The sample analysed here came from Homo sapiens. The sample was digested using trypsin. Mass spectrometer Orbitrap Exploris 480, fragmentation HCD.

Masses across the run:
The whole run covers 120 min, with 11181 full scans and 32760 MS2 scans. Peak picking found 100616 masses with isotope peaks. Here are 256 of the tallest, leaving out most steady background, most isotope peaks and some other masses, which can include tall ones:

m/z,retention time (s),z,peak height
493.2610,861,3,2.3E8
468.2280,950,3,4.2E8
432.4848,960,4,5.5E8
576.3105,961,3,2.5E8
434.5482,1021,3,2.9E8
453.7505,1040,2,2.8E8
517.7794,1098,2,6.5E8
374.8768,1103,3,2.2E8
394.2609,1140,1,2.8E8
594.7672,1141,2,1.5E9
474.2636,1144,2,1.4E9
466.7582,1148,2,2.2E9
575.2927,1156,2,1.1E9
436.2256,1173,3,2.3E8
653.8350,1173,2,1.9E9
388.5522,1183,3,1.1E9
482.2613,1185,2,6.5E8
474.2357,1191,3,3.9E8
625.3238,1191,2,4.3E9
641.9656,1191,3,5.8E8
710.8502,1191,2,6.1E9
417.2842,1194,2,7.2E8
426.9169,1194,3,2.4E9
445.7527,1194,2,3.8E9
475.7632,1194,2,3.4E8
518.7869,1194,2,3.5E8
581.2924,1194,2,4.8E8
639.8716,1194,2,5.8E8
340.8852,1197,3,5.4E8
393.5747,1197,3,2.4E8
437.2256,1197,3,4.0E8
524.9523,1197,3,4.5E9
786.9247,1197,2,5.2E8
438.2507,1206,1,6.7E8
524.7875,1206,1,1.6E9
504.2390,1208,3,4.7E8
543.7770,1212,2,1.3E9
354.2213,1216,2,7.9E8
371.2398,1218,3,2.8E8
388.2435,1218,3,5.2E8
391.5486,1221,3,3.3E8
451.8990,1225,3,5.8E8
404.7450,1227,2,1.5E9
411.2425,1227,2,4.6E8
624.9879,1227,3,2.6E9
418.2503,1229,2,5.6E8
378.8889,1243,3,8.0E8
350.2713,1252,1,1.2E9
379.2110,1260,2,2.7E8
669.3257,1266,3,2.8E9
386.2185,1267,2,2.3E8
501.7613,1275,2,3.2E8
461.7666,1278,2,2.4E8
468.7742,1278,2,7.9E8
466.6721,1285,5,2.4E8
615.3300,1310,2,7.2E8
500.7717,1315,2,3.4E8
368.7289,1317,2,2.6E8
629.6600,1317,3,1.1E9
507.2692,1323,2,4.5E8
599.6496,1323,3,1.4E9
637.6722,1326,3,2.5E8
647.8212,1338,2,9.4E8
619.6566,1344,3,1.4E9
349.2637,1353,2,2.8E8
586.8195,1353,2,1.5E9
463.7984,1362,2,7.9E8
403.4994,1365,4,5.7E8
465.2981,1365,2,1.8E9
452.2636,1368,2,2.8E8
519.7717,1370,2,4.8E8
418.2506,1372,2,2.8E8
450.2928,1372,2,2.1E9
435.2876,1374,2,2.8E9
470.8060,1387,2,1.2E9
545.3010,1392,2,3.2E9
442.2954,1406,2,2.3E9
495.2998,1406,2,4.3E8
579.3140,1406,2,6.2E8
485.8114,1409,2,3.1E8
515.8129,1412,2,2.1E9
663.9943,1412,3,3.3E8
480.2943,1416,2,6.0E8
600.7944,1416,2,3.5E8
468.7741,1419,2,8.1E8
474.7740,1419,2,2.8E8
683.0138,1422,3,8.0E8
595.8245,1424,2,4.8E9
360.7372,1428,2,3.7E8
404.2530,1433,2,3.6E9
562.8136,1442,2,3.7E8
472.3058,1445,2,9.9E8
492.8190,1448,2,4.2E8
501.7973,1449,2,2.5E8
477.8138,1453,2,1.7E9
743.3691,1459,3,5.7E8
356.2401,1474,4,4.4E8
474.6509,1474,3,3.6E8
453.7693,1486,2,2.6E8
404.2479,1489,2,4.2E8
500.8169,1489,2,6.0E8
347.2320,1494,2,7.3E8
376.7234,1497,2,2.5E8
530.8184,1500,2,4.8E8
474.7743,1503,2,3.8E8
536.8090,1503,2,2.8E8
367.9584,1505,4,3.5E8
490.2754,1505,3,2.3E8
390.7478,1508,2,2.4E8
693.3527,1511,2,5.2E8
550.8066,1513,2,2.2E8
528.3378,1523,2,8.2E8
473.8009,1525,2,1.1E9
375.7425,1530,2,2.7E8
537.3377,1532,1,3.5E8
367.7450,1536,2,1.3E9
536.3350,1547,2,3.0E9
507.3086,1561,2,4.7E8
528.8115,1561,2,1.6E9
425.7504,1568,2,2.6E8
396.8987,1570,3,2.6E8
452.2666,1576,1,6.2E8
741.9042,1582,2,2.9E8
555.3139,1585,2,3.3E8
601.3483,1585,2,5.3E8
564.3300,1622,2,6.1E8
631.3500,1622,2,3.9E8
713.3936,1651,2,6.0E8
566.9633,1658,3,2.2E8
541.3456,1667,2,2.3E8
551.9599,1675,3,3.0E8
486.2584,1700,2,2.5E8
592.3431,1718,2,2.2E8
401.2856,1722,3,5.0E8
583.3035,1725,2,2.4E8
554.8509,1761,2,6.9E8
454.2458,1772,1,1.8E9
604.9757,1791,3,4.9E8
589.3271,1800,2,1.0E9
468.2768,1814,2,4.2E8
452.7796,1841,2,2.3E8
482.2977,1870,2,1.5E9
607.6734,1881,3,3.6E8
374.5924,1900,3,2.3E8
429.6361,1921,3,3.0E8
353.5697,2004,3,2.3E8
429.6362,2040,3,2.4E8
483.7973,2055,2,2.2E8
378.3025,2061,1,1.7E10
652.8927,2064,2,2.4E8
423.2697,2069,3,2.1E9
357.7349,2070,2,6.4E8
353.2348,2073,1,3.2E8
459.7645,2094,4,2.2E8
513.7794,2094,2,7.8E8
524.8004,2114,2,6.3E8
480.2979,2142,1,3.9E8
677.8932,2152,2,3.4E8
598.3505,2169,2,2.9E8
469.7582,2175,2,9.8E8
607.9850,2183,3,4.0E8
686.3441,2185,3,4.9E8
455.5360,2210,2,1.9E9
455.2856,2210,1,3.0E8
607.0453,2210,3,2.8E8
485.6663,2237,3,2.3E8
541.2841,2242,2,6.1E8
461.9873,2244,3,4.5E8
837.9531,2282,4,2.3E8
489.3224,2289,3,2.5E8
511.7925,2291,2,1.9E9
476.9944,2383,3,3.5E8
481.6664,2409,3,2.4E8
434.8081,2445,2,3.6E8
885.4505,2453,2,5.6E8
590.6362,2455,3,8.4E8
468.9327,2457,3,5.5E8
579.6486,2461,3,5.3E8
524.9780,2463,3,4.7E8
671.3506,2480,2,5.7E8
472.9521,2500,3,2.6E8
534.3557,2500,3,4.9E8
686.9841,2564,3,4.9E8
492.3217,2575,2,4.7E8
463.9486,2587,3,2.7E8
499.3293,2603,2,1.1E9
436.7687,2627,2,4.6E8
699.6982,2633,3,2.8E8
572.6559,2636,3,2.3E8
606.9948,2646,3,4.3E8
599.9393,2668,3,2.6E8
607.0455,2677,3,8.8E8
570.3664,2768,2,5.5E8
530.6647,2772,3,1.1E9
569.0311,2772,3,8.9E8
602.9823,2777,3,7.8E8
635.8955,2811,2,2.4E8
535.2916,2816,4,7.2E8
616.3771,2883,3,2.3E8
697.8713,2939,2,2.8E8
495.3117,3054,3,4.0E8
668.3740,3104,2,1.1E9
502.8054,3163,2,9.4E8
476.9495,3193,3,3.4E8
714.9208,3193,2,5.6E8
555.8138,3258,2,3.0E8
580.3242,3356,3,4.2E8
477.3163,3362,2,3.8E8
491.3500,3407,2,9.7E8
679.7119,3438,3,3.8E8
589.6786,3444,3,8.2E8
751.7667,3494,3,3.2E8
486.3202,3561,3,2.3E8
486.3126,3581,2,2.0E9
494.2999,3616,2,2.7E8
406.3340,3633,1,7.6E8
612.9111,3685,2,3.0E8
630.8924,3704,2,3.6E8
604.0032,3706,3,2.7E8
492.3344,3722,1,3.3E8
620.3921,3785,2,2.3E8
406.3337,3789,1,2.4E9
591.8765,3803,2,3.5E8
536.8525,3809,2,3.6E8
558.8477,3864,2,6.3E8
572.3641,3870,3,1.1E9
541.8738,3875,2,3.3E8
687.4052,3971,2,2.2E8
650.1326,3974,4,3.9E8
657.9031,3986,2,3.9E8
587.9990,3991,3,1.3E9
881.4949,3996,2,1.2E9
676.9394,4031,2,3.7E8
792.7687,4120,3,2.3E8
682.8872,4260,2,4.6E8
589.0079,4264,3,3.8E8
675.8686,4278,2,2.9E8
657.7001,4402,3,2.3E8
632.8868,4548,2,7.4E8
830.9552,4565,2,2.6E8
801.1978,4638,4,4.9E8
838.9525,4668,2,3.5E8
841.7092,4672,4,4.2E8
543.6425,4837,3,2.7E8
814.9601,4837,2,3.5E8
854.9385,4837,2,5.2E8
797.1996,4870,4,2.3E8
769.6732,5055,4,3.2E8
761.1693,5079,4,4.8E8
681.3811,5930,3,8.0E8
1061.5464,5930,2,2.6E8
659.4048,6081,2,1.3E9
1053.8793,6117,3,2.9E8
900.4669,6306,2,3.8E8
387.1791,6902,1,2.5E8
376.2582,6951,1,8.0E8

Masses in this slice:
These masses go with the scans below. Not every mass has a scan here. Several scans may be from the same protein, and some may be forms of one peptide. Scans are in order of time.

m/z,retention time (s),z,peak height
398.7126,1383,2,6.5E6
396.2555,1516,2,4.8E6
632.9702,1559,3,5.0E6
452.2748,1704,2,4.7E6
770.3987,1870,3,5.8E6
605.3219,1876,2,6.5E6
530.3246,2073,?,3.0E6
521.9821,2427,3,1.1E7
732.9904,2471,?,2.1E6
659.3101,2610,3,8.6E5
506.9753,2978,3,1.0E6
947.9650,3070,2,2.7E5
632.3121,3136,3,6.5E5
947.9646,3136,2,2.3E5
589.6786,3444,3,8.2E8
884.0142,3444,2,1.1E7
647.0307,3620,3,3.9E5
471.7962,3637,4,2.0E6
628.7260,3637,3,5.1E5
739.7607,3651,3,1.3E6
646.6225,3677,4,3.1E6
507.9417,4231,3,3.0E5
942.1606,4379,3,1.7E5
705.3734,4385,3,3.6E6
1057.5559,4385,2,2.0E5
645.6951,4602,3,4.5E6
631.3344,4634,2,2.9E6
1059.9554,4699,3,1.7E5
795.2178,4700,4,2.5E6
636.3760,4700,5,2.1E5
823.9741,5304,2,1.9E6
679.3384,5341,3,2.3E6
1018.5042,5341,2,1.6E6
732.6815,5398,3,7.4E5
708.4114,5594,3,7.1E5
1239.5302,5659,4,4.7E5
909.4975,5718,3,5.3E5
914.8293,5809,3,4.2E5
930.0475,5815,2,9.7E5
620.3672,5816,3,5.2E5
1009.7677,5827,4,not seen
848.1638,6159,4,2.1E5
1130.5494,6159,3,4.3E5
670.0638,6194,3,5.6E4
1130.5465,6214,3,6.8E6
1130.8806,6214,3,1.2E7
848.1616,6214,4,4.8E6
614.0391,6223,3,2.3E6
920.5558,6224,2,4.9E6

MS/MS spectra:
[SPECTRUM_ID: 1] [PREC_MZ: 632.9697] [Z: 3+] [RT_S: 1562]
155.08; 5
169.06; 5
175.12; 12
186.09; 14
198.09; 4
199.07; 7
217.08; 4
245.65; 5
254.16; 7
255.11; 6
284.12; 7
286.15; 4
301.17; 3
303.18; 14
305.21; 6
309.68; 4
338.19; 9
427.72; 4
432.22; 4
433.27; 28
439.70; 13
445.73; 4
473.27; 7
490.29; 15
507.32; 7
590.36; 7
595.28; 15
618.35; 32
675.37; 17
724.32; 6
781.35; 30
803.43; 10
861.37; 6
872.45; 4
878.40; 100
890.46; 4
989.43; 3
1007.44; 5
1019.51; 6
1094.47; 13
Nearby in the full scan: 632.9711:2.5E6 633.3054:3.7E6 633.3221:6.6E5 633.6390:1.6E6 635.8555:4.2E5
Leading candidate: [+304.2071]-QGQGQSEPGEYEQR
P(correct): 0.99
Fragment ions: int PG at 155.08 | y1 at 175.12 | int GQ at 186.09 | int SE-H2O at 199.07 | int SE at 217.08 | int EPG at 284.12 | y2-NH3 at 286.15 | y2 at 303.18 | whole tag at 305.21 | y3 at 432.22 | b1 at 433.27 | y7^2+ at 439.70 | b2-NH3 at 473.27 | b2 at 490.29 | a3 at 590.36 | y4 at 595.28 | b3 at 618.35 | b4 at 675.37 | y5 at 724.32 | y6 at 781.35 | b5 at 803.43 | y7-NH3 at 861.37 | b6-H2O at 872.45 | y7 at 878.40 | b6 at 890.46 | y8-H2O at 989.43 | y8 at 1007.44 | b7 at 1019.51 | y9 at 1094.47

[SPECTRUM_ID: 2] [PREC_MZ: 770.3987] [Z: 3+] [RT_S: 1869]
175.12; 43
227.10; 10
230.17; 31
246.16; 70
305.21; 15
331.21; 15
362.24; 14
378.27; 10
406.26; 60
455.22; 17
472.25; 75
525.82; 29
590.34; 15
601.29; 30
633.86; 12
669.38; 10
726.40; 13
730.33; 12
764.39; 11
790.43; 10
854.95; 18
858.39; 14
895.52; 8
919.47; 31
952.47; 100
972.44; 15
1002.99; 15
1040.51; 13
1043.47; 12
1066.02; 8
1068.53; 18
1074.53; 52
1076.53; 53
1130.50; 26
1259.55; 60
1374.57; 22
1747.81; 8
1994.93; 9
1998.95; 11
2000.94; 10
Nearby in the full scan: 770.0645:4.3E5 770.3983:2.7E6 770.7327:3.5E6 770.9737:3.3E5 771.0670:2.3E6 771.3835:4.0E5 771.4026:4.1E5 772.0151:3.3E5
Leading candidate: [+304.2071]-TPK[+304.2071]DESANQEEPEAR
P(correct): 0.99
Fragment ions: y1 at 175.12 | int EP at 227.10 | y2 at 246.16 | whole tag at 305.21 | a1 at 378.27 | b1 at 406.26 | y4-NH3 at 455.22 | y4 at 472.25 | b4^2+ at 525.82 | b5^2+ at 590.34 | y5 at 601.29 | b6^2+ at 633.86 | b7^2+ at 669.38 | b8^2+ at 726.40 | y6 at 730.33 | p-H2O^3+ at 764.39 | b9^2+ at 790.43 | b10^2+ at 854.95 | y7 at 858.39 | b11^2+ at 919.47 | y14^2+ at 952.47 | y8 at 972.44 | y9 at 1043.47 | y10 at 1130.50 | y11 at 1259.55 | y12 at 1374.57

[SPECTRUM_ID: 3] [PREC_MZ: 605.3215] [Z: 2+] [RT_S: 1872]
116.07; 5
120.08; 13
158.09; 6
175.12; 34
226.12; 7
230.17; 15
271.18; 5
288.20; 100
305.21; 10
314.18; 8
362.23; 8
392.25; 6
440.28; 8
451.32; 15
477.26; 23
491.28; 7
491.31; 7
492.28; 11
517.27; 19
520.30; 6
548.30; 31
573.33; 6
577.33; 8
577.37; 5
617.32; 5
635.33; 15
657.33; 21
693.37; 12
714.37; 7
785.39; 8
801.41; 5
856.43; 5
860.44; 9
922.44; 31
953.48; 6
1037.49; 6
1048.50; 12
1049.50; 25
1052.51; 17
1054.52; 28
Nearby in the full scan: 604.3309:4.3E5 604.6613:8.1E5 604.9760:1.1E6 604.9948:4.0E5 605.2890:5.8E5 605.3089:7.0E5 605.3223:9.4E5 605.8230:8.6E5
Leading candidate: [+304.2071]-SVSDNDIR
P(correct): 0.99
Fragment ions: y1-NH3 at 158.09 | y1 at 175.12 | y2-NH3 at 271.18 | y2 at 288.20 | whole tag at 305.21 | b1 at 392.25 | b2 at 491.31 | y4 at 517.27 | b4 at 693.37 | b6 at 922.44

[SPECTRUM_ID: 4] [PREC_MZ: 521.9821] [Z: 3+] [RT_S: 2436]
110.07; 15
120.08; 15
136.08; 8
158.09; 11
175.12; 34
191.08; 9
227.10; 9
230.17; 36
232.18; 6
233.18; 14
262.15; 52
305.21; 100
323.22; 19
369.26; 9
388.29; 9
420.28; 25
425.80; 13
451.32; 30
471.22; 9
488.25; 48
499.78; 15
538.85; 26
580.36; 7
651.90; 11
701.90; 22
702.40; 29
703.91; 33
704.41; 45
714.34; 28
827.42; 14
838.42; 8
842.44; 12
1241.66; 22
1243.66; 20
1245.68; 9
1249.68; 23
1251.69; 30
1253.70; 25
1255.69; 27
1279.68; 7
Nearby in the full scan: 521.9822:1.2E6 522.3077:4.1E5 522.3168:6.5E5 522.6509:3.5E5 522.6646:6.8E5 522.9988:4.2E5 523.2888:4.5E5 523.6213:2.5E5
Leading candidate: [+304.2071]-K[+304.2071]LPEPESR
P(correct): 0.99
Fragment ions: y1-NH3 at 158.09 | y1 at 175.12 | y2 at 262.15 | whole tag at 305.21 | b1^2+ at 369.26 | b2^2+ at 425.80 | y4-NH3 at 471.22 | y4 at 488.25 | b4^2+ at 538.85 | b6^2+ at 651.90 | y6 at 714.34 | y7 at 827.42

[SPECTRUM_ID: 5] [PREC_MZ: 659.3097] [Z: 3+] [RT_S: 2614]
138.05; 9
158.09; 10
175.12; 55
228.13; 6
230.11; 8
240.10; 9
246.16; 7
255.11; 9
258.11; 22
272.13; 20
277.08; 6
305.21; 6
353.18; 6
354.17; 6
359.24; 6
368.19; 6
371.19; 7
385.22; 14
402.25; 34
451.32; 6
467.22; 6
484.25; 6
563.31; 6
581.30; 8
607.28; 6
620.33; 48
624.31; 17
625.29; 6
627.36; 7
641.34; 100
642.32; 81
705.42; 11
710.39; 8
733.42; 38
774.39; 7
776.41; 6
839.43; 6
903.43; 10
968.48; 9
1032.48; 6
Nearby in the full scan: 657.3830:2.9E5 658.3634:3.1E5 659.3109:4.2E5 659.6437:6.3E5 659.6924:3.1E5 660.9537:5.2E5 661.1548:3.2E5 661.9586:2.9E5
Leading candidate: [+304.2071]-SGGGGLMEEM[+31.9898]NAM[+15.9949]LAR
P(correct): 0.20
Competing matches: [+304.2071]-SGGGGLM[+15.9949]EEM[+31.9898]NAMLAR [0.15]; anything else [0.65]
Localization is not certain.
Fragment ions for the first candidate: y1-NH3 at 158.09 | y1 at 175.12 | int GGL at 228.13 | y2 at 246.16 | whole tag at 305.21 | y3 at 359.24 | b4 at 563.31 | b5 at 620.33 | y6-CH4SO at 627.36 | a6 at 705.42 | b6 at 733.42

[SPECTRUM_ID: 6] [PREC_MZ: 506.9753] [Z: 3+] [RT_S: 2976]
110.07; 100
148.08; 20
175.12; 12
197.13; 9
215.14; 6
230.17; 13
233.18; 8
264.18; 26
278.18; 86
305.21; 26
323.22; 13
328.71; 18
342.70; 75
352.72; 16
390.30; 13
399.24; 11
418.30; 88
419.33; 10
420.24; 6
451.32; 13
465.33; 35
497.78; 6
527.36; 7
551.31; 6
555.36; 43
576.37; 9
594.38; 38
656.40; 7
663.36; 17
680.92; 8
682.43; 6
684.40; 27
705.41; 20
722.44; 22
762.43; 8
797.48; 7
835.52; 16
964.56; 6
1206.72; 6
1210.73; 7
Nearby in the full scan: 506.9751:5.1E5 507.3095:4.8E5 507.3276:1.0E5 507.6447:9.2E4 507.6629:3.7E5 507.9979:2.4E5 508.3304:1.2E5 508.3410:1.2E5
Leading candidate: [+304.2071]-LHELQE[+14.0157]K[+304.2071]
P(correct): 0.90
Fragment ions: imm H at 110.07 | b2^2+ at 278.18 | whole tag at 305.21 | b3^2+ at 342.70 | y3-H2O^2+ at 352.72 | a1 at 390.30 | b4^2+ at 399.24 | b1 at 418.30 | y1 at 451.32 | a2 at 527.36 | y6^2+ at 551.31 | b2 at 555.36 | y2-H2O at 576.37 | y2 at 594.38 | a3 at 656.40 | b3 at 684.40 | y3-NH3 at 705.41 | y3 at 722.44 | b4 at 797.48 | y4 at 835.52 | y5 at 964.56

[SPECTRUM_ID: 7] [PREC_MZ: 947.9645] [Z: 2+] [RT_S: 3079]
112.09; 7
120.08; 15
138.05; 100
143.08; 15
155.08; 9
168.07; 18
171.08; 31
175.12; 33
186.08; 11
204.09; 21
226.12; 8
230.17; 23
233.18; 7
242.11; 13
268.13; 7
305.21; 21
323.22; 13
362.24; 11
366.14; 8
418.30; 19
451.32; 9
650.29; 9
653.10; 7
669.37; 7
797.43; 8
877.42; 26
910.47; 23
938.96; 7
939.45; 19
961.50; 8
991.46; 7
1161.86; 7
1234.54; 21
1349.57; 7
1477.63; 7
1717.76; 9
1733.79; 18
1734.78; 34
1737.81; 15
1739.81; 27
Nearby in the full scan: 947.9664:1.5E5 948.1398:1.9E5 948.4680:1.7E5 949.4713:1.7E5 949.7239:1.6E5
Leading candidate: [+304.2071]-LQN[+0.9840]NENNISC[+57.0215]VER
P(correct): 0.95
Fragment ions: imm R-NH3 at 112.09 | y1 at 175.12 | whole tag at 305.21 | b1 at 418.30 | y5 at 650.29 | y7 at 877.42 | p-H2O^2+ at 938.96 | p-NH3^2+ at 939.45 | y8 at 991.46 | y10 at 1234.54 | y11 at 1349.57 | y12 at 1477.63

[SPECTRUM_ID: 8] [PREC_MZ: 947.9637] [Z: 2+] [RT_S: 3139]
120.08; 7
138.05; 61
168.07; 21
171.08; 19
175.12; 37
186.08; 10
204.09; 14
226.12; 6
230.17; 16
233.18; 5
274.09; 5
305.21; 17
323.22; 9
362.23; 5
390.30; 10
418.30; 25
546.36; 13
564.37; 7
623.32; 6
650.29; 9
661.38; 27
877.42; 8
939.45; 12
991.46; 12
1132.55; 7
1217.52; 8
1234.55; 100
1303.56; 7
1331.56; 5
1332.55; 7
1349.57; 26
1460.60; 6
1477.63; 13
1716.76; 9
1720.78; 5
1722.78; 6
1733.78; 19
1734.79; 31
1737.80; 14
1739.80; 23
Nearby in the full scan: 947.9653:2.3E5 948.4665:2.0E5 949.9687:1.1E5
The same precursor as scan 7. Shared peaks include scan 7's b1, y1, y5, y7, y8, y10, y11 and y12.
Leading candidate: [+304.2071]-LQN[+0.9840]NENNISC[+57.0215]VER
P(correct): 0.99
Fragment ions: y1 at 175.12 | whole tag at 305.21 | a1 at 390.30 | b1 at 418.30 | b2 at 546.36 | y5 at 650.29 | b3 at 661.38 | y7 at 877.42 | p-NH3^2+ at 939.45 | y8 at 991.46 | b7 at 1132.55 | y10-NH3 at 1217.52 | y10 at 1234.55 | y11-H2O at 1331.56 | y11-NH3 at 1332.55 | y11 at 1349.57 | y12-NH3 at 1460.60 | y12 at 1477.63

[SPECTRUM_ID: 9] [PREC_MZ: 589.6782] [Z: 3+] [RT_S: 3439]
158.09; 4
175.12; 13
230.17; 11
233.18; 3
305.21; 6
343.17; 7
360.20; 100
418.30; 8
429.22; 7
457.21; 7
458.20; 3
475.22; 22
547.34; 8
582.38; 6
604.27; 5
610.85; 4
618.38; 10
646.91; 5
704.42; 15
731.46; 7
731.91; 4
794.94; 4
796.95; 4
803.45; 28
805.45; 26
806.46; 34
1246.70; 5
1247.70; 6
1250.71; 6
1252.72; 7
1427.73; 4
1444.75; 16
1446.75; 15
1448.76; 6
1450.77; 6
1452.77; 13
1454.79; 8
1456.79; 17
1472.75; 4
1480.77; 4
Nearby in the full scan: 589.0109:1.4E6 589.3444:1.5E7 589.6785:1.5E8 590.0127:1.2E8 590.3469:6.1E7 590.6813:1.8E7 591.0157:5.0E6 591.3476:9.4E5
Leading candidate: [+304.2071]-LEALK[+304.2071]EN[+0.9840]GGAR
P(correct): 0.99
Fragment ions: y1-NH3 at 158.09 | y1 at 175.12 | whole tag at 305.21 | y4-NH3 at 343.17 | y4 at 360.20 | b1 at 418.30 | y5-NH3 at 458.20 | y5 at 475.22 | b2 at 547.34 | b5^2+ at 582.38 | y6 at 604.27 | y9^2+ at 610.85 | b3 at 618.38 | b6^2+ at 646.91 | b7^2+ at 704.42 | b4 at 731.46

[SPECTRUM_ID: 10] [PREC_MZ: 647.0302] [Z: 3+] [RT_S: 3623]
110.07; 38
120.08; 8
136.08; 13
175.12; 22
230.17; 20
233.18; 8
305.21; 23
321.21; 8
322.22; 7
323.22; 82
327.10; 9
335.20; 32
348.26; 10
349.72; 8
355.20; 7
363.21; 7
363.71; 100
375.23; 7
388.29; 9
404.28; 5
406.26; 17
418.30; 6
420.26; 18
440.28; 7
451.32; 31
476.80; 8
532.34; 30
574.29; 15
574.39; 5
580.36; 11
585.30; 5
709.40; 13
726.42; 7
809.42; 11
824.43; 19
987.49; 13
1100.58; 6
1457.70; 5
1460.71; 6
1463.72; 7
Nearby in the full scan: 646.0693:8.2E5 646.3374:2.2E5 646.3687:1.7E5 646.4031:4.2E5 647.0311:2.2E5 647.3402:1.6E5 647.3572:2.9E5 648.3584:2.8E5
Leading candidate: [+304.2071]-INHGILYDEEK[+304.2071]
P(correct): 0.99
Fragment ions: imm H at 110.07 | imm Y at 136.08 | whole tag at 305.21 | b3^2+ at 335.20 | b4^2+ at 363.71 | b1 at 418.30 | b5^2+ at 420.26 | y1 at 451.32 | b6^2+ at 476.80 | b2 at 532.34 | y2 at 580.36 | y3 at 709.40 | b4 at 726.42 | y4 at 824.43 | y5 at 987.49 | y6 at 1100.58

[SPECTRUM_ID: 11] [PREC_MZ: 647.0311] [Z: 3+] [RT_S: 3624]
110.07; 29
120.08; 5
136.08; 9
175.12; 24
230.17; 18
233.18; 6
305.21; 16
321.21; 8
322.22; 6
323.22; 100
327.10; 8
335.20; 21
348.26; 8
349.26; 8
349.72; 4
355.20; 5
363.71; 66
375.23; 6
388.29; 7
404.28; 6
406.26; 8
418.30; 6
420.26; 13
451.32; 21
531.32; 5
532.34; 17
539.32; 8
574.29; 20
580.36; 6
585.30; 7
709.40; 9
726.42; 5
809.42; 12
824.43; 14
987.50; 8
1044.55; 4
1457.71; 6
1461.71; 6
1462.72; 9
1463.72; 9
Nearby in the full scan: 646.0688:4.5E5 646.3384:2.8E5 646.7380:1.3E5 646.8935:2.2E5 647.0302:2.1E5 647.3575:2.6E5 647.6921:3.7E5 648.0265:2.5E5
The same precursor as scan 10 and at about the same time. The peaks in common include scan 10's b4, b4^2+, b5^2+, y1, y2, y3, y4 and y5.
Leading candidate: [+304.2071]-INHGILYDEEK[+304.2071]
P(correct): 0.99
Fragment ions: imm H at 110.07 | imm Y at 136.08 | whole tag at 305.21 | b3^2+ at 335.20 | b4^2+ at 363.71 | b1 at 418.30 | b5^2+ at 420.26 | y1 at 451.32 | b2 at 532.34 | y2 at 580.36 | y3 at 709.40 | b4 at 726.42 | y4 at 824.43 | y5 at 987.50

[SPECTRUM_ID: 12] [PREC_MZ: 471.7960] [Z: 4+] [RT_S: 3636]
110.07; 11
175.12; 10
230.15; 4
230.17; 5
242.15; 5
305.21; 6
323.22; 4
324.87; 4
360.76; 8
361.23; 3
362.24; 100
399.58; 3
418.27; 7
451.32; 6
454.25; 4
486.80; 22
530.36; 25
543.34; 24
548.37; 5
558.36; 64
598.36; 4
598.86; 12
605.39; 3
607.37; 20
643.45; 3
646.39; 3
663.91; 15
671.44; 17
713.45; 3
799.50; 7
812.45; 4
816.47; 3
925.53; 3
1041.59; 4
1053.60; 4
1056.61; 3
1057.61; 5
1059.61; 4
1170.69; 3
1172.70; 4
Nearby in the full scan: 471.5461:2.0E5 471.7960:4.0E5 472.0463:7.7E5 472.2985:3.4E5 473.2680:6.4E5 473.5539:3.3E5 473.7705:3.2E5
Leading candidate: [+304.2071]-GPVLQLHDLK[+304.2071]R
P(correct): 0.99
Fragment ions: imm H at 110.07 | y1 at 175.12 | int LQ at 242.15 | whole tag at 305.21 | y5^3+ at 324.87 | y3^2+ at 360.76 | b1 at 362.24 | y4^2+ at 418.27 | y5^2+ at 486.80 | a3 at 530.36 | y6^2+ at 543.34 | b3 at 558.36 | y7-H2O^2+ at 598.36 | y7-NH3^2+ at 598.86 | y7^2+ at 607.37 | a4 at 643.45 | y8^2+ at 663.91 | b4 at 671.44 | y9^2+ at 713.45 | b5 at 799.50

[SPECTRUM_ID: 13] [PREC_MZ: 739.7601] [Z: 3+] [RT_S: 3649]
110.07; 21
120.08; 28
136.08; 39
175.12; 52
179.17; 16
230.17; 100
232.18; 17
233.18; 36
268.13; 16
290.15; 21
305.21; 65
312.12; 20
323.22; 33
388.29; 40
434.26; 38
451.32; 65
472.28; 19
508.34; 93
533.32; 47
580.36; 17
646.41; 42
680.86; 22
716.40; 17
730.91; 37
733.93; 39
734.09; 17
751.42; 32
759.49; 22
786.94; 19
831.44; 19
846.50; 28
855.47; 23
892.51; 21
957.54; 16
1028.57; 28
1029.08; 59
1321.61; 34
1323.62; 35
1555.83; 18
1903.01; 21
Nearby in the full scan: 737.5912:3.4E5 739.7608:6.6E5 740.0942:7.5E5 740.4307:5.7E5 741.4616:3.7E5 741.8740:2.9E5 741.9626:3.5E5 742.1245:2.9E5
Leading candidate: [+304.2071]-EVILC[+57.0215]K[+304.2071]DQDGK[+304.2071]
P(correct): 0.99
Fragment ions: whole tag at 305.21 | b1 at 434.26 | y1 at 451.32 | y2 at 508.34 | b2 at 533.32 | b3 at 646.41 | b7^2+ at 733.93 | p-NH3^3+ at 734.09 | y4 at 751.42 | b4 at 759.49 | b9^2+ at 855.47 | y10^2+ at 892.51

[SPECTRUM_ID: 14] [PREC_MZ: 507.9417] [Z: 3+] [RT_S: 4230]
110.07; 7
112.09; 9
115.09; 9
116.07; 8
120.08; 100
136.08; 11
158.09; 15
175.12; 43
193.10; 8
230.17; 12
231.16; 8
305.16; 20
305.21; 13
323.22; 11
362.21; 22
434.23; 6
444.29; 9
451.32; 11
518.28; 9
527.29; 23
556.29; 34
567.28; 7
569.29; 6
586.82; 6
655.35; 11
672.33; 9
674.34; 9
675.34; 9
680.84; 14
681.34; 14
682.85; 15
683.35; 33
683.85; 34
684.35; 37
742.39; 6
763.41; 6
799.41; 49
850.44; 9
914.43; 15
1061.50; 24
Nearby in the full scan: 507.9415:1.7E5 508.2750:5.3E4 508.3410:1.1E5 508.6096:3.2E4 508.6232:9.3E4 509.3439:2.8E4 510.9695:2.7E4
Leading candidate: [+304.2071]-RFN[+0.9840]GSVSFFR
P(correct): 0.99
Fragment ions: imm R-NH3 at 112.09 | imm F at 120.08 | y1-NH3 at 158.09 | y1 at 175.12 | b1^2+ at 231.16 | y2-NH3 at 305.16 | whole tag at 305.21 | b3^2+ at 362.21 | b5^2+ at 434.23 | b7-H2O^2+ at 518.28 | b7^2+ at 527.29 | y4 at 556.29 | y5 at 655.35 | y6 at 742.39 | b4-NH3 at 763.41 | y7 at 799.41 | b5-NH3 at 850.44 | y8 at 914.43 | y9 at 1061.50

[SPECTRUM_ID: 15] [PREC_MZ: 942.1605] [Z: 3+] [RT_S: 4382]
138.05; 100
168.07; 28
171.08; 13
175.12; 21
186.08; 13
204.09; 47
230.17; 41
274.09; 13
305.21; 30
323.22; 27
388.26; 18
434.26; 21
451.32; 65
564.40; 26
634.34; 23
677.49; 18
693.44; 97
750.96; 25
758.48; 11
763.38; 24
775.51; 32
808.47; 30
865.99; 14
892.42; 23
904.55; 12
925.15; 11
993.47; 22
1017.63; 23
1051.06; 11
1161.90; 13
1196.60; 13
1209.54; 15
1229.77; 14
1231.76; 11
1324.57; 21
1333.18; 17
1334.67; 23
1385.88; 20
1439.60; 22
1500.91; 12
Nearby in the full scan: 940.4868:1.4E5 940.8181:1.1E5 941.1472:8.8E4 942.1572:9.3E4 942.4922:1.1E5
Leading candidate: [+304.2071]-EAEEETTN[+0.9840]DN[+0.9840]GVLVLEPARK[+304.2071]
P(correct): 0.99
Fragment ions: whole tag at 305.21 | y4^2+ at 388.26 | b1 at 434.26 | y1 at 451.32 | b3 at 634.34 | y10^2+ at 693.44 | y11^2+ at 750.96 | y4-NH3 at 758.48 | b4 at 763.38 | y4 at 775.51 | y12^2+ at 808.47 | y13^2+ at 865.99 | b5 at 892.42 | y5 at 904.55 | b6 at 993.47 | y6 at 1017.63 | b8 at 1209.54 | b9 at 1324.57 | y10 at 1385.88 | b10 at 1439.60 | y11 at 1500.91

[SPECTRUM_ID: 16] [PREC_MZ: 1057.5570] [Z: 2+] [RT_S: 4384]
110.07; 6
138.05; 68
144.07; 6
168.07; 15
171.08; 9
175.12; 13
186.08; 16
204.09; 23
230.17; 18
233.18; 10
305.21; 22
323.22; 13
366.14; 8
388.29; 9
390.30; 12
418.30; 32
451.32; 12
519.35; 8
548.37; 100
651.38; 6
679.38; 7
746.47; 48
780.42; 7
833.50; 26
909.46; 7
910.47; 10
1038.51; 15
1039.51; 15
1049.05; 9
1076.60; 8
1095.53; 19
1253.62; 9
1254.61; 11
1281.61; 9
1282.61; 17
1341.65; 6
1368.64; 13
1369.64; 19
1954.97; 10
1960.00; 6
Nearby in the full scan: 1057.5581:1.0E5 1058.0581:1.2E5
Leading candidate: [+304.2071]-ITC[+57.0215]TEEGWSPTPK[+304.2071]
P(correct): 0.99
Fragment ions: whole tag at 305.21 | a1 at 390.30 | b1 at 418.30 | y1 at 451.32 | b2 at 519.35 | y2 at 548.37 | a3 at 651.38 | b3 at 679.38 | y4 at 746.47 | b4 at 780.42 | y5 at 833.50 | b5 at 909.46 | b6 at 1038.51 | b6 isotope at 1039.51 | p-NH3^2+ at 1049.05 | y7 at 1076.60 | b7 at 1095.53 | a8 at 1253.62 | a8 isotope at 1254.61 | b8 at 1281.61 | b9 at 1368.64 | b9 isotope at 1369.64

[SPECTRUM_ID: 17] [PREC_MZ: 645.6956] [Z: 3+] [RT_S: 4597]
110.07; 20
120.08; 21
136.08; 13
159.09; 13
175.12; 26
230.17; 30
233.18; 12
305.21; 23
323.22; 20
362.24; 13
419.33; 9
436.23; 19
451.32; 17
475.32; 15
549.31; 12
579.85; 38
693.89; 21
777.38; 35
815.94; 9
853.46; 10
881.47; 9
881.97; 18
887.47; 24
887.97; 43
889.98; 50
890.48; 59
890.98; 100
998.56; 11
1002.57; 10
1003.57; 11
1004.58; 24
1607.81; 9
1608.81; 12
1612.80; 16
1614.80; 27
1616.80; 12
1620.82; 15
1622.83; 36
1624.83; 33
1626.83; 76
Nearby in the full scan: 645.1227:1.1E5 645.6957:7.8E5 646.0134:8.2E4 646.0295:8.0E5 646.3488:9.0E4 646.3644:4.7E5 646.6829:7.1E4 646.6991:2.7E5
Leading candidate: none found

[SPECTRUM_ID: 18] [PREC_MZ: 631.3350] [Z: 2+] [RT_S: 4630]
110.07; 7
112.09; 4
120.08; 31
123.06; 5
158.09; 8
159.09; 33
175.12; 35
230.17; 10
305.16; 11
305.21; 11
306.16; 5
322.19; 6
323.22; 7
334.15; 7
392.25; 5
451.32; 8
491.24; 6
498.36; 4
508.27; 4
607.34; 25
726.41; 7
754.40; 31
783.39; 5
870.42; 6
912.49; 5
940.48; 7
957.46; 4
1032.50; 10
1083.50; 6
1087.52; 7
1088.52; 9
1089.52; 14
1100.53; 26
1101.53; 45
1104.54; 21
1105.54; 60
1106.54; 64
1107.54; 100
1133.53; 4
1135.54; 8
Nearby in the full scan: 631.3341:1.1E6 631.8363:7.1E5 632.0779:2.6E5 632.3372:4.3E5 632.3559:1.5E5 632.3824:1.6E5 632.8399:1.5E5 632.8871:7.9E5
Leading candidate: [+304.2071]-SSGAFWFR
P(correct): 0.99
Fragment ions: imm R-NH3 at 112.09 | imm F at 120.08 | y1-NH3 at 158.09 | imm W at 159.09 | y1 at 175.12 | y2-NH3 at 305.16 | whole tag at 305.21 | y2 at 322.19 | b1 at 392.25 | y3-NH3 at 491.24 | y3 at 508.27 | b4 at 607.34 | a5 at 726.41 | b5 at 754.40 | y6 at 783.39 | y7 at 870.42 | a6 at 912.49 | b6 at 940.48

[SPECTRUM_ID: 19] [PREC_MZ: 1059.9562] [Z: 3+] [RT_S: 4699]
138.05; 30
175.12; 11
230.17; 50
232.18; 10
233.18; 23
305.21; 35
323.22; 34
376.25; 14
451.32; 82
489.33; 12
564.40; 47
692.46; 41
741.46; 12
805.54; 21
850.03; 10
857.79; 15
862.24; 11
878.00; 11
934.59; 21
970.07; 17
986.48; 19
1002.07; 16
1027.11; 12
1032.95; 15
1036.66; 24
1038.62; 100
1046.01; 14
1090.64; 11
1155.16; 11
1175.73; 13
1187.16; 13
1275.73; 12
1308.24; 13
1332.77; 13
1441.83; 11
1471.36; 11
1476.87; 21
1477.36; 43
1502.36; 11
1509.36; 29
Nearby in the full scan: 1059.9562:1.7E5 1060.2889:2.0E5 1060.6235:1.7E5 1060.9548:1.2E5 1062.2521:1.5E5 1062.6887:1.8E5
Leading candidate: [+304.2071]-ALK[+304.2071]DEEK[+304.2071]M[+15.9949]ELQEIQLK[+304.2071]
P(correct): 0.99
Fragment ions: whole tag at 305.21 | b1 at 376.25 | y1 at 451.32 | b2 at 489.33 | y2 at 564.40 | y3 at 692.46 | y4 at 805.54 | y5 at 934.59 | b9^2+ at 1002.07 | b4 at 1036.66 | p-CH4SO^3+ at 1038.62 | y7 at 1175.73 | b12^2+ at 1187.16

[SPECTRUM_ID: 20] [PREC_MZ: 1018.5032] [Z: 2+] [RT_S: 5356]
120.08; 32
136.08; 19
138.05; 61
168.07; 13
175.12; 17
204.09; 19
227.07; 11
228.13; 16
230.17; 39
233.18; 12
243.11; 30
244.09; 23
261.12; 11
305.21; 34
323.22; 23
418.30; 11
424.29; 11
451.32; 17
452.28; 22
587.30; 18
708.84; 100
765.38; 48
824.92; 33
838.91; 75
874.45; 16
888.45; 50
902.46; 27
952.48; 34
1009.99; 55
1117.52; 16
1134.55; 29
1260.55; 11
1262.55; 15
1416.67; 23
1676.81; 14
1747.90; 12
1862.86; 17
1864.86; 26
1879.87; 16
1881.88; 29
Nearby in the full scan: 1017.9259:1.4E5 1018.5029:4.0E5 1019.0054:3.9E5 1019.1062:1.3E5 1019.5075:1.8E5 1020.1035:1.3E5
Leading candidate: [+304.2071]-FSTFDRDQDLFVQN
P(correct): 0.99
Fragment ions: imm F at 120.08 | int VQ at 228.13 | y2-H2O at 243.11 | y2-NH3 at 244.09 | y2 at 261.12 | whole tag at 305.21 | a1 at 424.29 | b1 at 452.28 | b7^2+ at 587.30 | b9^2+ at 708.84 | b10^2+ at 765.38 | b11^2+ at 838.91 | b12^2+ at 888.45 | b5 at 902.46 | b13^2+ at 952.48 | p-NH3^2+ at 1009.99 | y9-NH3 at 1117.52 | y9 at 1134.55 | b9 at 1416.67 | b11 at 1676.81

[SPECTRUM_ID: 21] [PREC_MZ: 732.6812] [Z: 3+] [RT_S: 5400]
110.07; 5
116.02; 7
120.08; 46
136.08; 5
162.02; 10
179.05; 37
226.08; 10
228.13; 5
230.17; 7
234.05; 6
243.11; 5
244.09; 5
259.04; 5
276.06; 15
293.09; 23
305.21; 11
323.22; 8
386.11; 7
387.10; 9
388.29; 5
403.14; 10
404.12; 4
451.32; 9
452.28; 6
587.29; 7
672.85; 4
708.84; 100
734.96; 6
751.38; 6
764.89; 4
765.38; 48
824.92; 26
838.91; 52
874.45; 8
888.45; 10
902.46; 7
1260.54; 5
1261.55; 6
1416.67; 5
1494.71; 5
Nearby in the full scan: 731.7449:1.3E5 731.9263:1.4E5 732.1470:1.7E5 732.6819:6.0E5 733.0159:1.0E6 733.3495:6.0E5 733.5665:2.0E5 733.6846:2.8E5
Relative to scan 20, this peptide measures about 160.03 Da heavier. Shared peaks include scan 20's b1, b5, b7^2+, b9, b9^2+, b10^2+, b11^2+ and b12^2+.
Leading candidate: [+304.2071]-FSTFDRDQDLFVQNC[+57.0215]
P(correct): 0.99
Fragment ions: imm F at 120.08 | y1 at 179.05 | int VQ at 228.13 | int QN at 243.11 | int DQ at 244.09 | y2-NH3 at 276.06 | y2 at 293.09 | whole tag at 305.21 | y3-H2O at 403.14 | y3-NH3 at 404.12 | b1 at 452.28 | b7^2+ at 587.29 | b9^2+ at 708.84 | b10^2+ at 765.38 | b11^2+ at 838.91 | b12^2+ at 888.45 | b5 at 902.46 | b9 at 1416.67

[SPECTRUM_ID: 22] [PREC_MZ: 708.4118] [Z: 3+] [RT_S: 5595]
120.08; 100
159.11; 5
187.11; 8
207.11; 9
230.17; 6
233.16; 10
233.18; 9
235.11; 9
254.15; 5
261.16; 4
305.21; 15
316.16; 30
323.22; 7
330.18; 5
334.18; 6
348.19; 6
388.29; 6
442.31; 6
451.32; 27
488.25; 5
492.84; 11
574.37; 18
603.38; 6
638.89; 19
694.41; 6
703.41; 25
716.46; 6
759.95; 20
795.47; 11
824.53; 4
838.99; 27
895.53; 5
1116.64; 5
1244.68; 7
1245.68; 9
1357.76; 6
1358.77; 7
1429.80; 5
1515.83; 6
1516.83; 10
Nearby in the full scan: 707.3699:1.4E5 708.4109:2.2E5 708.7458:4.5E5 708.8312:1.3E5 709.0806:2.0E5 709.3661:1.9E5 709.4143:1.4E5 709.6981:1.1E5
Leading candidate: VSFLSALEEYTK[+304.2071]K[+304.2071]
P(correct): 0.99
Fragment ions: imm F at 120.08 | a2 at 159.11 | b2 at 187.11 | int SF-CO at 207.11 | int FL-CO at 233.16 | int SF at 235.11 | int FL at 261.16 | whole tag at 305.21 | b3-H2O at 316.16 | int SFL-H2O at 330.18 | b3 at 334.18 | int SFL at 348.19 | y2^2+ at 442.31 | y1 at 451.32 | y3^2+ at 492.84 | y4^2+ at 574.37 | y5^2+ at 638.89 | y6-H2O^2+ at 694.41 | y6^2+ at 703.41 | y7^2+ at 759.95 | y8^2+ at 795.47 | y9^2+ at 838.99 | y10^2+ at 895.53

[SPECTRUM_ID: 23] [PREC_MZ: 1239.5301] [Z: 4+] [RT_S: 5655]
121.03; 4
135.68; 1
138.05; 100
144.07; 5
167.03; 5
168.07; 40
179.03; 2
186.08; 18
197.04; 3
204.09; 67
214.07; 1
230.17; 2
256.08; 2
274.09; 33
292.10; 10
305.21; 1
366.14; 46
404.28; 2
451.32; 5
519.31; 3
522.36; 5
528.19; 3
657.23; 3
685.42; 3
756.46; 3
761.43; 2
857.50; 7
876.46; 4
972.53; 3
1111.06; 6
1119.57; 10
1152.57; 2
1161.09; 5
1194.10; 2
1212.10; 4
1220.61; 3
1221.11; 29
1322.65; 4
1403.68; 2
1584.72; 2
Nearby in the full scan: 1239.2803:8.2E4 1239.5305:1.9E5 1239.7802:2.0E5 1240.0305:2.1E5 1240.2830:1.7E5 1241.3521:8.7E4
Leading candidate: none found

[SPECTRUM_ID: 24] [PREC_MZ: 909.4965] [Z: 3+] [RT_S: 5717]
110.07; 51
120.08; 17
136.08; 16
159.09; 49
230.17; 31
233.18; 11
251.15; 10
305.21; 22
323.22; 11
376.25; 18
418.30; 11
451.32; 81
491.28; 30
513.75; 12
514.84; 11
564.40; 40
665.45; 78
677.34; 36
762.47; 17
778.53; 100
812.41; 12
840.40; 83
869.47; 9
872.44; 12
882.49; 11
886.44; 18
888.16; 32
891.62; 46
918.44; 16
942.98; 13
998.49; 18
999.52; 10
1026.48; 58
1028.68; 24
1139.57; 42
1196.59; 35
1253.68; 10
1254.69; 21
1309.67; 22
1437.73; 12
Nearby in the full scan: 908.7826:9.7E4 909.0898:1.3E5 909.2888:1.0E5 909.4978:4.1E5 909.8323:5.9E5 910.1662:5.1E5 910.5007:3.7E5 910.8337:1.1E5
Leading candidate: [+304.2071]-ADGEYWLGLQNM[+15.9949]HLLTLK[+304.2071]
P(correct): 0.99
Fragment ions: imm H at 110.07 | imm Y at 136.08 | imm W at 159.09 | int HL at 251.15 | whole tag at 305.21 | b1 at 376.25 | y1 at 451.32 | b2 at 491.28 | y6^2+ at 514.84 | y2 at 564.40 | y3 at 665.45 | b4 at 677.34 | y4 at 778.53 | a5 at 812.41 | b5 at 840.40 | p-CH4SO^3+ at 888.16 | y5 at 891.62 | b13^2+ at 918.44 | a6 at 998.49 | b6 at 1026.48 | y6 at 1028.68 | b7 at 1139.57 | b8 at 1196.59 | b9 at 1309.67 | b10 at 1437.73

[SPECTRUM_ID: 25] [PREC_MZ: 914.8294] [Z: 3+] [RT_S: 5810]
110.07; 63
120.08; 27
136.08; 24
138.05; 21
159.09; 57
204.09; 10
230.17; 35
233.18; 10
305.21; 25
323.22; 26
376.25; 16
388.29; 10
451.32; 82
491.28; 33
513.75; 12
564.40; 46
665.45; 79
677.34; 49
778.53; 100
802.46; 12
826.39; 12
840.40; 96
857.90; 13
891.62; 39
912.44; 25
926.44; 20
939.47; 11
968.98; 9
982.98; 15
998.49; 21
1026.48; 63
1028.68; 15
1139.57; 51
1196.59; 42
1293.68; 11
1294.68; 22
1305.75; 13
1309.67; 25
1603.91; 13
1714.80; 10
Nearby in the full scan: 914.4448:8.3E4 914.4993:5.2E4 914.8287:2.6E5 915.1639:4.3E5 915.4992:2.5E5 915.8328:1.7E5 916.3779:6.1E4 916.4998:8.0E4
Against scan 24, the neutral mass is about 16.00 Da heavier. Recurring here: that scan's b8, b9, y1, y2, y3, y4, y5 and y6. Shifted by that mass, divided by the ion's charge: scan 24's b13^2+ to 926.44.
Leading candidate: [+304.2071]-ADGEYWLGLQNM[+31.9898]HLLTLK[+304.2071]
P(correct): 0.85
Competing matches: anything else [0.15]
Fragment ions: imm H at 110.07 | imm Y at 136.08 | imm W at 159.09 | whole tag at 305.21 | b1 at 376.25 | y1 at 451.32 | b2 at 491.28 | y2 at 564.40 | y3 at 665.45 | b4 at 677.34 | y4 at 778.53 | y11^2+ at 802.46 | b5 at 840.40 | y5 at 891.62 | b13^2+ at 926.44 | b14^2+ at 982.98 | a6 at 998.49 | b6 at 1026.48 | y6 at 1028.68 | b7 at 1139.57 | b8 at 1196.59 | y8 at 1305.75 | b9 at 1309.67 | y11 at 1603.91 | b12 at 1714.80

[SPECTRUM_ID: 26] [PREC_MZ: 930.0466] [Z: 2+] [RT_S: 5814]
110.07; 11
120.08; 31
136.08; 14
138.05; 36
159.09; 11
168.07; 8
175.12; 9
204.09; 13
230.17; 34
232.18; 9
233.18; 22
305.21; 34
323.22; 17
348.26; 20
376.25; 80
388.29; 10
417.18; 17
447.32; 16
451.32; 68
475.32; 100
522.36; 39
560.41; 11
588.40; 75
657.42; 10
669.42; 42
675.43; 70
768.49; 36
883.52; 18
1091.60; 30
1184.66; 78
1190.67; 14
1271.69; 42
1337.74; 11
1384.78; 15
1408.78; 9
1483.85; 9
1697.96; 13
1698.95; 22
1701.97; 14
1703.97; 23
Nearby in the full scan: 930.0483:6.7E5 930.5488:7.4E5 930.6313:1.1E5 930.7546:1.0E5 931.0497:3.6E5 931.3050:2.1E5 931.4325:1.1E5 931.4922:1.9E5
Leading candidate: [+304.2071]-AVISPGFDVFAK[+304.2071]
P(correct): 0.99
Fragment ions: imm F at 120.08 | whole tag at 305.21 | a1 at 348.26 | b1 at 376.25 | int PGFD at 417.18 | a2 at 447.32 | y1 at 451.32 | b2 at 475.32 | y2 at 522.36 | a3 at 560.41 | b3 at 588.40 | b4-H2O at 657.42 | y3 at 669.42 | b4 at 675.43 | y4 at 768.49 | y5 at 883.52 | b8 at 1091.60 | y8 at 1184.66 | b9 at 1190.67 | y9 at 1271.69 | b10 at 1337.74 | y10 at 1384.78 | b11 at 1408.78 | y11 at 1483.85

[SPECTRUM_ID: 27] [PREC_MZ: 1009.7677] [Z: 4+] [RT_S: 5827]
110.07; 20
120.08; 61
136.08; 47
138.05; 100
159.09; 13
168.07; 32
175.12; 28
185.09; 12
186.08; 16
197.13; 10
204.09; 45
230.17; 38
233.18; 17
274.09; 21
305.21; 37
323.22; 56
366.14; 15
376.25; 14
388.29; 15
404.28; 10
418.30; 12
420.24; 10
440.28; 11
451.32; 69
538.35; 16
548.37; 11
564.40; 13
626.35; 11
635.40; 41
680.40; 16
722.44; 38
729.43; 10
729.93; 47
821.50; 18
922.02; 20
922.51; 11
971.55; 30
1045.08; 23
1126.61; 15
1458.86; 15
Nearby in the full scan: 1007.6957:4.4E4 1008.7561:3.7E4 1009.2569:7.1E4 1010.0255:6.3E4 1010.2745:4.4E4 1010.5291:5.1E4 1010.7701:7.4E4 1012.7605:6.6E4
Leading candidate: [+304.2071]-YK[+304.2071]PFSQVPTGEVFYYSC[+57.0215]EYNFVSPSK[+304.2071]
P(correct): 0.90
Fragment ions: imm F at 120.08 | imm Y at 136.08 | int SP at 185.09 | int VP at 197.13 | whole tag at 305.21 | a1 at 440.28 | y1 at 451.32 | y2 at 538.35 | y3 at 635.40 | b6^2+ at 680.40 | y4 at 722.44 | b7^2+ at 729.93 | y5 at 821.50 | b11^2+ at 922.02 | b12^2+ at 971.55 | b13^2+ at 1045.08 | b14^2+ at 1126.61 | b7 at 1458.86

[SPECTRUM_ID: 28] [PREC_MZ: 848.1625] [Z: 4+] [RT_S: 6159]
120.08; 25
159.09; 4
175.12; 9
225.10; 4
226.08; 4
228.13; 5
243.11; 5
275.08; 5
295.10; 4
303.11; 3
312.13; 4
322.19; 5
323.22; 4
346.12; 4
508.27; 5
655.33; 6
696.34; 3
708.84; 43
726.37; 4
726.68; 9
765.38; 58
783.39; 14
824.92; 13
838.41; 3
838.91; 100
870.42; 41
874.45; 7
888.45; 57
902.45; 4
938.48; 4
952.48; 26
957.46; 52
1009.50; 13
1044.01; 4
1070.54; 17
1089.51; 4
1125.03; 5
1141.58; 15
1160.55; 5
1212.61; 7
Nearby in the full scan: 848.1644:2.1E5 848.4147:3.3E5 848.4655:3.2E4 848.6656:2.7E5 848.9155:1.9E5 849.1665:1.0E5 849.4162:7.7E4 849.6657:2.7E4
Relative to scan 21, the neutral mass is about 1193.60 Da heavier. Shared peaks include scan 21's b5, b9^2+, b10^2+, b11^2+ and b12^2+.
Leading candidate: [+304.2071]-FSTFDRDQDLFVQNC[+57.0215]AALSSGAFWFR
P(correct): 0.99
Fragment ions: imm F at 120.08 | imm W at 159.09 | y1 at 175.12 | int VQ at 228.13 | int QN at 243.11 | int NC[+57.0215] at 275.08 | int C[+57.0215]AA at 303.11 | y2 at 322.19 | int NC[+57.0215]A at 346.12 | y3 at 508.27 | y4 at 655.33 | b9^2+ at 708.84 | y5 at 726.37 | b10^2+ at 765.38 | y6 at 783.39 | b11^2+ at 838.91 | y7 at 870.42 | b12^2+ at 888.45 | b5 at 902.45 | b13^2+ at 952.48 | y8 at 957.46 | b14^2+ at 1009.50 | y9 at 1070.54 | b15^2+ at 1089.51 | b16^2+ at 1125.03 | y10 at 1141.58 | b17^2+ at 1160.55 | y11 at 1212.61

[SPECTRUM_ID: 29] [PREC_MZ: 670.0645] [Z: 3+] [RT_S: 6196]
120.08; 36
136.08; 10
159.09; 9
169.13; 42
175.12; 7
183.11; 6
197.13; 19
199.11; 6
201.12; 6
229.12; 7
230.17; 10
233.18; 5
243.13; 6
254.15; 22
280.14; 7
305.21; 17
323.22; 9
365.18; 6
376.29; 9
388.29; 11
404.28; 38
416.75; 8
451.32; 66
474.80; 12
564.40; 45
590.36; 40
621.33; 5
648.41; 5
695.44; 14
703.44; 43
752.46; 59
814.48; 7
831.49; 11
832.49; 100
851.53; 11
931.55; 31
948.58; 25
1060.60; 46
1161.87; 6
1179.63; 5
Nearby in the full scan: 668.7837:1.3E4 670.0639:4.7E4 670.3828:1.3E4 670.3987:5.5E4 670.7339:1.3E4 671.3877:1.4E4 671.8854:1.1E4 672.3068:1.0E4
Leading candidate: [+304.2071]-VWLEVEPVGMLK[+304.2071]
P(correct): 0.99
Fragment ions: imm W at 159.09 | int PV-CO at 169.13 | int PV at 197.13 | int EV-CO at 201.12 | int EV at 229.12 | int LE at 243.13 | int PVG at 254.15 | whole tag at 305.21 | a1 at 376.29 | b1 at 404.28 | y1 at 451.32 | y6^2+ at 474.80 | y2 at 564.40 | b2 at 590.36 | y3 at 695.44 | b3 at 703.44 | y4 at 752.46 | b4-H2O at 814.48 | b4 at 832.49 | y5 at 851.53 | b5 at 931.55 | y6 at 948.58 | b6 at 1060.60

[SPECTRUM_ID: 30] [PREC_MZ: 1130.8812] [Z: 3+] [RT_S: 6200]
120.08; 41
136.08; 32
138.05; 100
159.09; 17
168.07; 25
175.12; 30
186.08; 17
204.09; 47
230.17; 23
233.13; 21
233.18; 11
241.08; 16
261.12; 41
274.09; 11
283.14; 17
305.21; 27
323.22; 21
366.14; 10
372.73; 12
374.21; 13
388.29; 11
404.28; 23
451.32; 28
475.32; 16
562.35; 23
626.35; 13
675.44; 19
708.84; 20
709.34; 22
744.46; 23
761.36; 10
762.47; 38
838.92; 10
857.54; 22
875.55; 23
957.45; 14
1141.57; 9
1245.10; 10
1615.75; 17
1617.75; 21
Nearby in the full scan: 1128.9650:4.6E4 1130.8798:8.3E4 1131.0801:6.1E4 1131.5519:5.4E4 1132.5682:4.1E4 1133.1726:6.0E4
Leading candidate: [+304.2071]-FSTFDRDQDLFVQNC[+57.0215]AALSSGAFWFR as its M+1 isotope
P(correct): 0.55
Competing matches: anything else [0.45]
Fragment ions: imm F at 120.08 | imm W at 159.09 | y1 at 175.12 | whole tag at 305.21 | b9^2+ at 708.84 | y5-NH3 at 709.34 | b11^2+ at 838.92 | y8 at 957.45 | y10 at 1141.57

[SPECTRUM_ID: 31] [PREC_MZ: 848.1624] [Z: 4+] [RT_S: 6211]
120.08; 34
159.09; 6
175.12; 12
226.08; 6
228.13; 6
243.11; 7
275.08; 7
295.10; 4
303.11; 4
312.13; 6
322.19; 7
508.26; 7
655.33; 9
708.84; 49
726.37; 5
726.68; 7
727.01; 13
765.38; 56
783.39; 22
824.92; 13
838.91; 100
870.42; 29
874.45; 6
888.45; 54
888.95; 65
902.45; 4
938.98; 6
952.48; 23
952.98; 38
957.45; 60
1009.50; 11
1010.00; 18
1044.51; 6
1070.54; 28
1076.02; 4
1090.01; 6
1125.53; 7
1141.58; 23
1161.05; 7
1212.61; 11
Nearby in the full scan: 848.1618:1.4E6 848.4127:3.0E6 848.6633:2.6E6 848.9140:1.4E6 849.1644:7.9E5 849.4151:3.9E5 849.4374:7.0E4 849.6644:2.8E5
The same precursor as scan 28. Recurring here: scan 28's y4, y5, y6, y7, y8, y9, y10 and y11.
Leading candidate: [+304.2071]-FSTFDRDQDLFVQNC[+57.0215]AALSSGAFWFR
P(correct): 0.99
Fragment ions: imm F at 120.08 | imm W at 159.09 | y1 at 175.12 | int VQ at 228.13 | int QN at 243.11 | int NC[+57.0215] at 275.08 | int C[+57.0215]AA at 303.11 | y2 at 322.19 | y3 at 508.26 | y4 at 655.33 | b9^2+ at 708.84 | y5 at 726.37 | b10^2+ at 765.38 | y6 at 783.39 | b11^2+ at 838.91 | y7 at 870.42 | b12^2+ at 888.45 | b12^2+ isotope at 888.95 | b5 at 902.45 | b13^2+ at 952.48 | b13^2+ isotope at 952.98 | y8 at 957.45 | b14^2+ at 1009.50 | b14^2+ isotope at 1010.00 | y9 at 1070.54 | y10 at 1141.58 | y11 at 1212.61

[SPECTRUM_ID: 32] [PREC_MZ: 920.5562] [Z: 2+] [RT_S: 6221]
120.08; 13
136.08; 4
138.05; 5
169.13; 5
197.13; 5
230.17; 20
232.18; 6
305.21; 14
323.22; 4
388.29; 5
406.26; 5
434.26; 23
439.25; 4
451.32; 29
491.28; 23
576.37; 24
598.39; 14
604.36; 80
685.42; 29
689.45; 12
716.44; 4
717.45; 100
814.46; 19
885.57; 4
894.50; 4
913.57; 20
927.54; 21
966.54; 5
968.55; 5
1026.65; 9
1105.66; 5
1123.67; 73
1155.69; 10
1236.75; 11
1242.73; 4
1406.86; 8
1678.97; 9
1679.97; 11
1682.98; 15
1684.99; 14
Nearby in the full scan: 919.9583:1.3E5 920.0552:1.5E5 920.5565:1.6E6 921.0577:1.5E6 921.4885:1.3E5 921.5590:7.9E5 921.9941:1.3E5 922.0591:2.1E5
Leading candidate: [+304.2071]-Q[+0.9840]GLLPVLESFK[+304.2071]
P(correct): 0.99
Fragment ions: imm F at 120.08 | int PV-CO at 169.13 | int PV at 197.13 | whole tag at 305.21 | a1 at 406.26 | b1 at 434.26 | int PVLE at 439.25 | y1 at 451.32 | b2 at 491.28 | a3 at 576.37 | y2 at 598.39 | b3 at 604.36 | y3 at 685.42 | a4 at 689.45 | b4 at 717.45 | y4 at 814.46 | a6 at 885.57 | b6 at 913.57 | y5 at 927.54 | b7 at 1026.65 | y7-H2O at 1105.66 | y7 at 1123.67 | b8 at 1155.69 | y8 at 1236.75 | b9 at 1242.73 | y10 at 1406.86

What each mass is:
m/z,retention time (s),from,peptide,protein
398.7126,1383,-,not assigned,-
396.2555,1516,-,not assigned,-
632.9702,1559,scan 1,[+304.2071]-QGQGQSEPGEYEQR,MCAM
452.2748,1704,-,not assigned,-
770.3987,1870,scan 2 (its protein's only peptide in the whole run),[+304.2071]-TPK[+304.2071]DESANQEEPEAR,VASP (rests on one peptide)
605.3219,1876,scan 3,[+304.2071]-SVSDNDIR,VCP
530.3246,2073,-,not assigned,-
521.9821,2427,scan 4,[+304.2071]-K[+304.2071]LPEPESR,MCAM
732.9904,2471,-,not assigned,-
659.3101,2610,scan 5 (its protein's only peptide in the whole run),[+304.2071]-SGGGGLMEEM[+31.9898]NAM[+15.9949]LAR (only a guess),"VASP, if the peptide is right (rests on one peptide)"
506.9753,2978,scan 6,[+304.2071]-LHELQE[+14.0157]K[+304.2071],APOA1
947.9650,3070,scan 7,[+304.2071]-LQN[+0.9840]NENNISC[+57.0215]VER,CFHR1 (or a close relative)
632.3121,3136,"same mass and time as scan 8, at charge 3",[+304.2071]-LQN[+0.9840]NENNISC[+57.0215]VER,CFHR1 (or a close relative)
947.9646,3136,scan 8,[+304.2071]-LQN[+0.9840]NENNISC[+57.0215]VER,CFHR1 (or a close relative)
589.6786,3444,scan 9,[+304.2071]-LEALK[+304.2071]EN[+0.9840]GGAR,APOA1
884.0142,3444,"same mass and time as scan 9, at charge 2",[+304.2071]-LEALK[+304.2071]EN[+0.9840]GGAR,APOA1
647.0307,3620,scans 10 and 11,[+304.2071]-INHGILYDEEK[+304.2071],CFHR1 (or a close relative)
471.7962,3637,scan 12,[+304.2071]-GPVLQLHDLK[+304.2071]R,MCAM
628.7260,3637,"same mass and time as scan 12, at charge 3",[+304.2071]-GPVLQLHDLK[+304.2071]R,MCAM
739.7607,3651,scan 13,[+304.2071]-EVILC[+57.0215]K[+304.2071]DQDGK[+304.2071],SDCBP
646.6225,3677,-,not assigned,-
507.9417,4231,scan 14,[+304.2071]-RFN[+0.9840]GSVSFFR,MFAP4
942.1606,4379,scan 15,[+304.2071]-EAEEETTN[+0.9840]DN[+0.9840]GVLVLEPARK[+304.2071],MCAM
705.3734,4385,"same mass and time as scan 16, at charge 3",[+304.2071]-ITC[+57.0215]TEEGWSPTPK[+304.2071],CFHR1 (or a close relative)
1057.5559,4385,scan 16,[+304.2071]-ITC[+57.0215]TEEGWSPTPK[+304.2071],CFHR1 (or a close relative)
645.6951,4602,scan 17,not assigned,-
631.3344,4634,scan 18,[+304.2071]-SSGAFWFR,MFAP4
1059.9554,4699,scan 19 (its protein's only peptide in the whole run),[+304.2071]-ALK[+304.2071]DEEK[+304.2071]M[+15.9949]ELQEIQLK[+304.2071],TPM3 (rests on one peptide)
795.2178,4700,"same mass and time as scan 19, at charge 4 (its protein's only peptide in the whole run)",[+304.2071]-ALK[+304.2071]DEEK[+304.2071]M[+15.9949]ELQEIQLK[+304.2071],TPM3 (rests on one peptide)
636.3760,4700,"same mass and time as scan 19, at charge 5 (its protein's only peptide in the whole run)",[+304.2071]-ALK[+304.2071]DEEK[+304.2071]M[+15.9949]ELQEIQLK[+304.2071],TPM3 (rests on one peptide)
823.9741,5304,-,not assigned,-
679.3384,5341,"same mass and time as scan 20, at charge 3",[+304.2071]-FSTFDRDQDLFVQN,MFAP4
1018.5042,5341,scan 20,[+304.2071]-FSTFDRDQDLFVQN,MFAP4
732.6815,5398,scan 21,[+304.2071]-FSTFDRDQDLFVQNC[+57.0215],MFAP4
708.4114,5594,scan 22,VSFLSALEEYTK[+304.2071]K[+304.2071],APOA1
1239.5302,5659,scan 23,not assigned,-
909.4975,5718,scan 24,[+304.2071]-ADGEYWLGLQNM[+15.9949]HLLTLK[+304.2071],MFAP4
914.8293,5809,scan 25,[+304.2071]-ADGEYWLGLQNM[+31.9898]HLLTLK[+304.2071],MFAP4
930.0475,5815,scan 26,[+304.2071]-AVISPGFDVFAK[+304.2071],C2
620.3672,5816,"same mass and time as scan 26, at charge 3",[+304.2071]-AVISPGFDVFAK[+304.2071],C2
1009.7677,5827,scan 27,[+304.2071]-YK[+304.2071]PFSQVPTGEVFYYSC[+57.0215]EYNFVSPSK[+304.2071],CFHR1 (or a close relative)
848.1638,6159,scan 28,[+304.2071]-FSTFDRDQDLFVQNC[+57.0215]AALSSGAFWFR,MFAP4
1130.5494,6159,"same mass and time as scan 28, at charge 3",[+304.2071]-FSTFDRDQDLFVQNC[+57.0215]AALSSGAFWFR,MFAP4
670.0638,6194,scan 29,[+304.2071]-VWLEVEPVGMLK[+304.2071],MCAM
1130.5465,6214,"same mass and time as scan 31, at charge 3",[+304.2071]-FSTFDRDQDLFVQNC[+57.0215]AALSSGAFWFR,MFAP4
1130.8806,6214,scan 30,[+304.2071]-FSTFDRDQDLFVQNC[+57.0215]AALSSGAFWFR as its M+1 isotope (uncertain),"MFAP4, if the peptide is right"
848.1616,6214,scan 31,[+304.2071]-FSTFDRDQDLFVQNC[+57.0215]AALSSGAFWFR,MFAP4
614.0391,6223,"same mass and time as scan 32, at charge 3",[+304.2071]-Q[+0.9840]GLLPVLESFK[+304.2071],APOA1
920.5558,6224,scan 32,[+304.2071]-Q[+0.9840]GLLPVLESFK[+304.2071],APOA1

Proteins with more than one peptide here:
- Scans 1, 4, 12, 15 and 29: 5 peptides of Cell surface glycoprotein MUC18 (MCAM, P43121). These scans cover residues 78-91, 252-263, 293-312, 389-399 and 551-558 of its 646 residues.
- Scans 6, 9, 22 and 32: 4 peptides of Apolipoprotein A-I (APOA1, P02647). These scans cover residues 158-164, 202-212 and 240-263 of its 267 residues.
- Scans 7, 8, 10, 11, 16 and 27: 4 peptides of Complement factor H-related protein 1 (CFHR1, Q03591). These scans cover residues 28-64, 70-82 and 120-132 of its 330 residues. Each could also come from a close relative.
- Scans 14, 18, 20, 21, 24, 25, 28 and 31: 6 peptides of Microfibril-associated glycoprotein 4 (MFAP4, P55083). These scans cover residues 85-94, 106-123 and 185-210 of its 255 residues. Scan 30 may belong here too.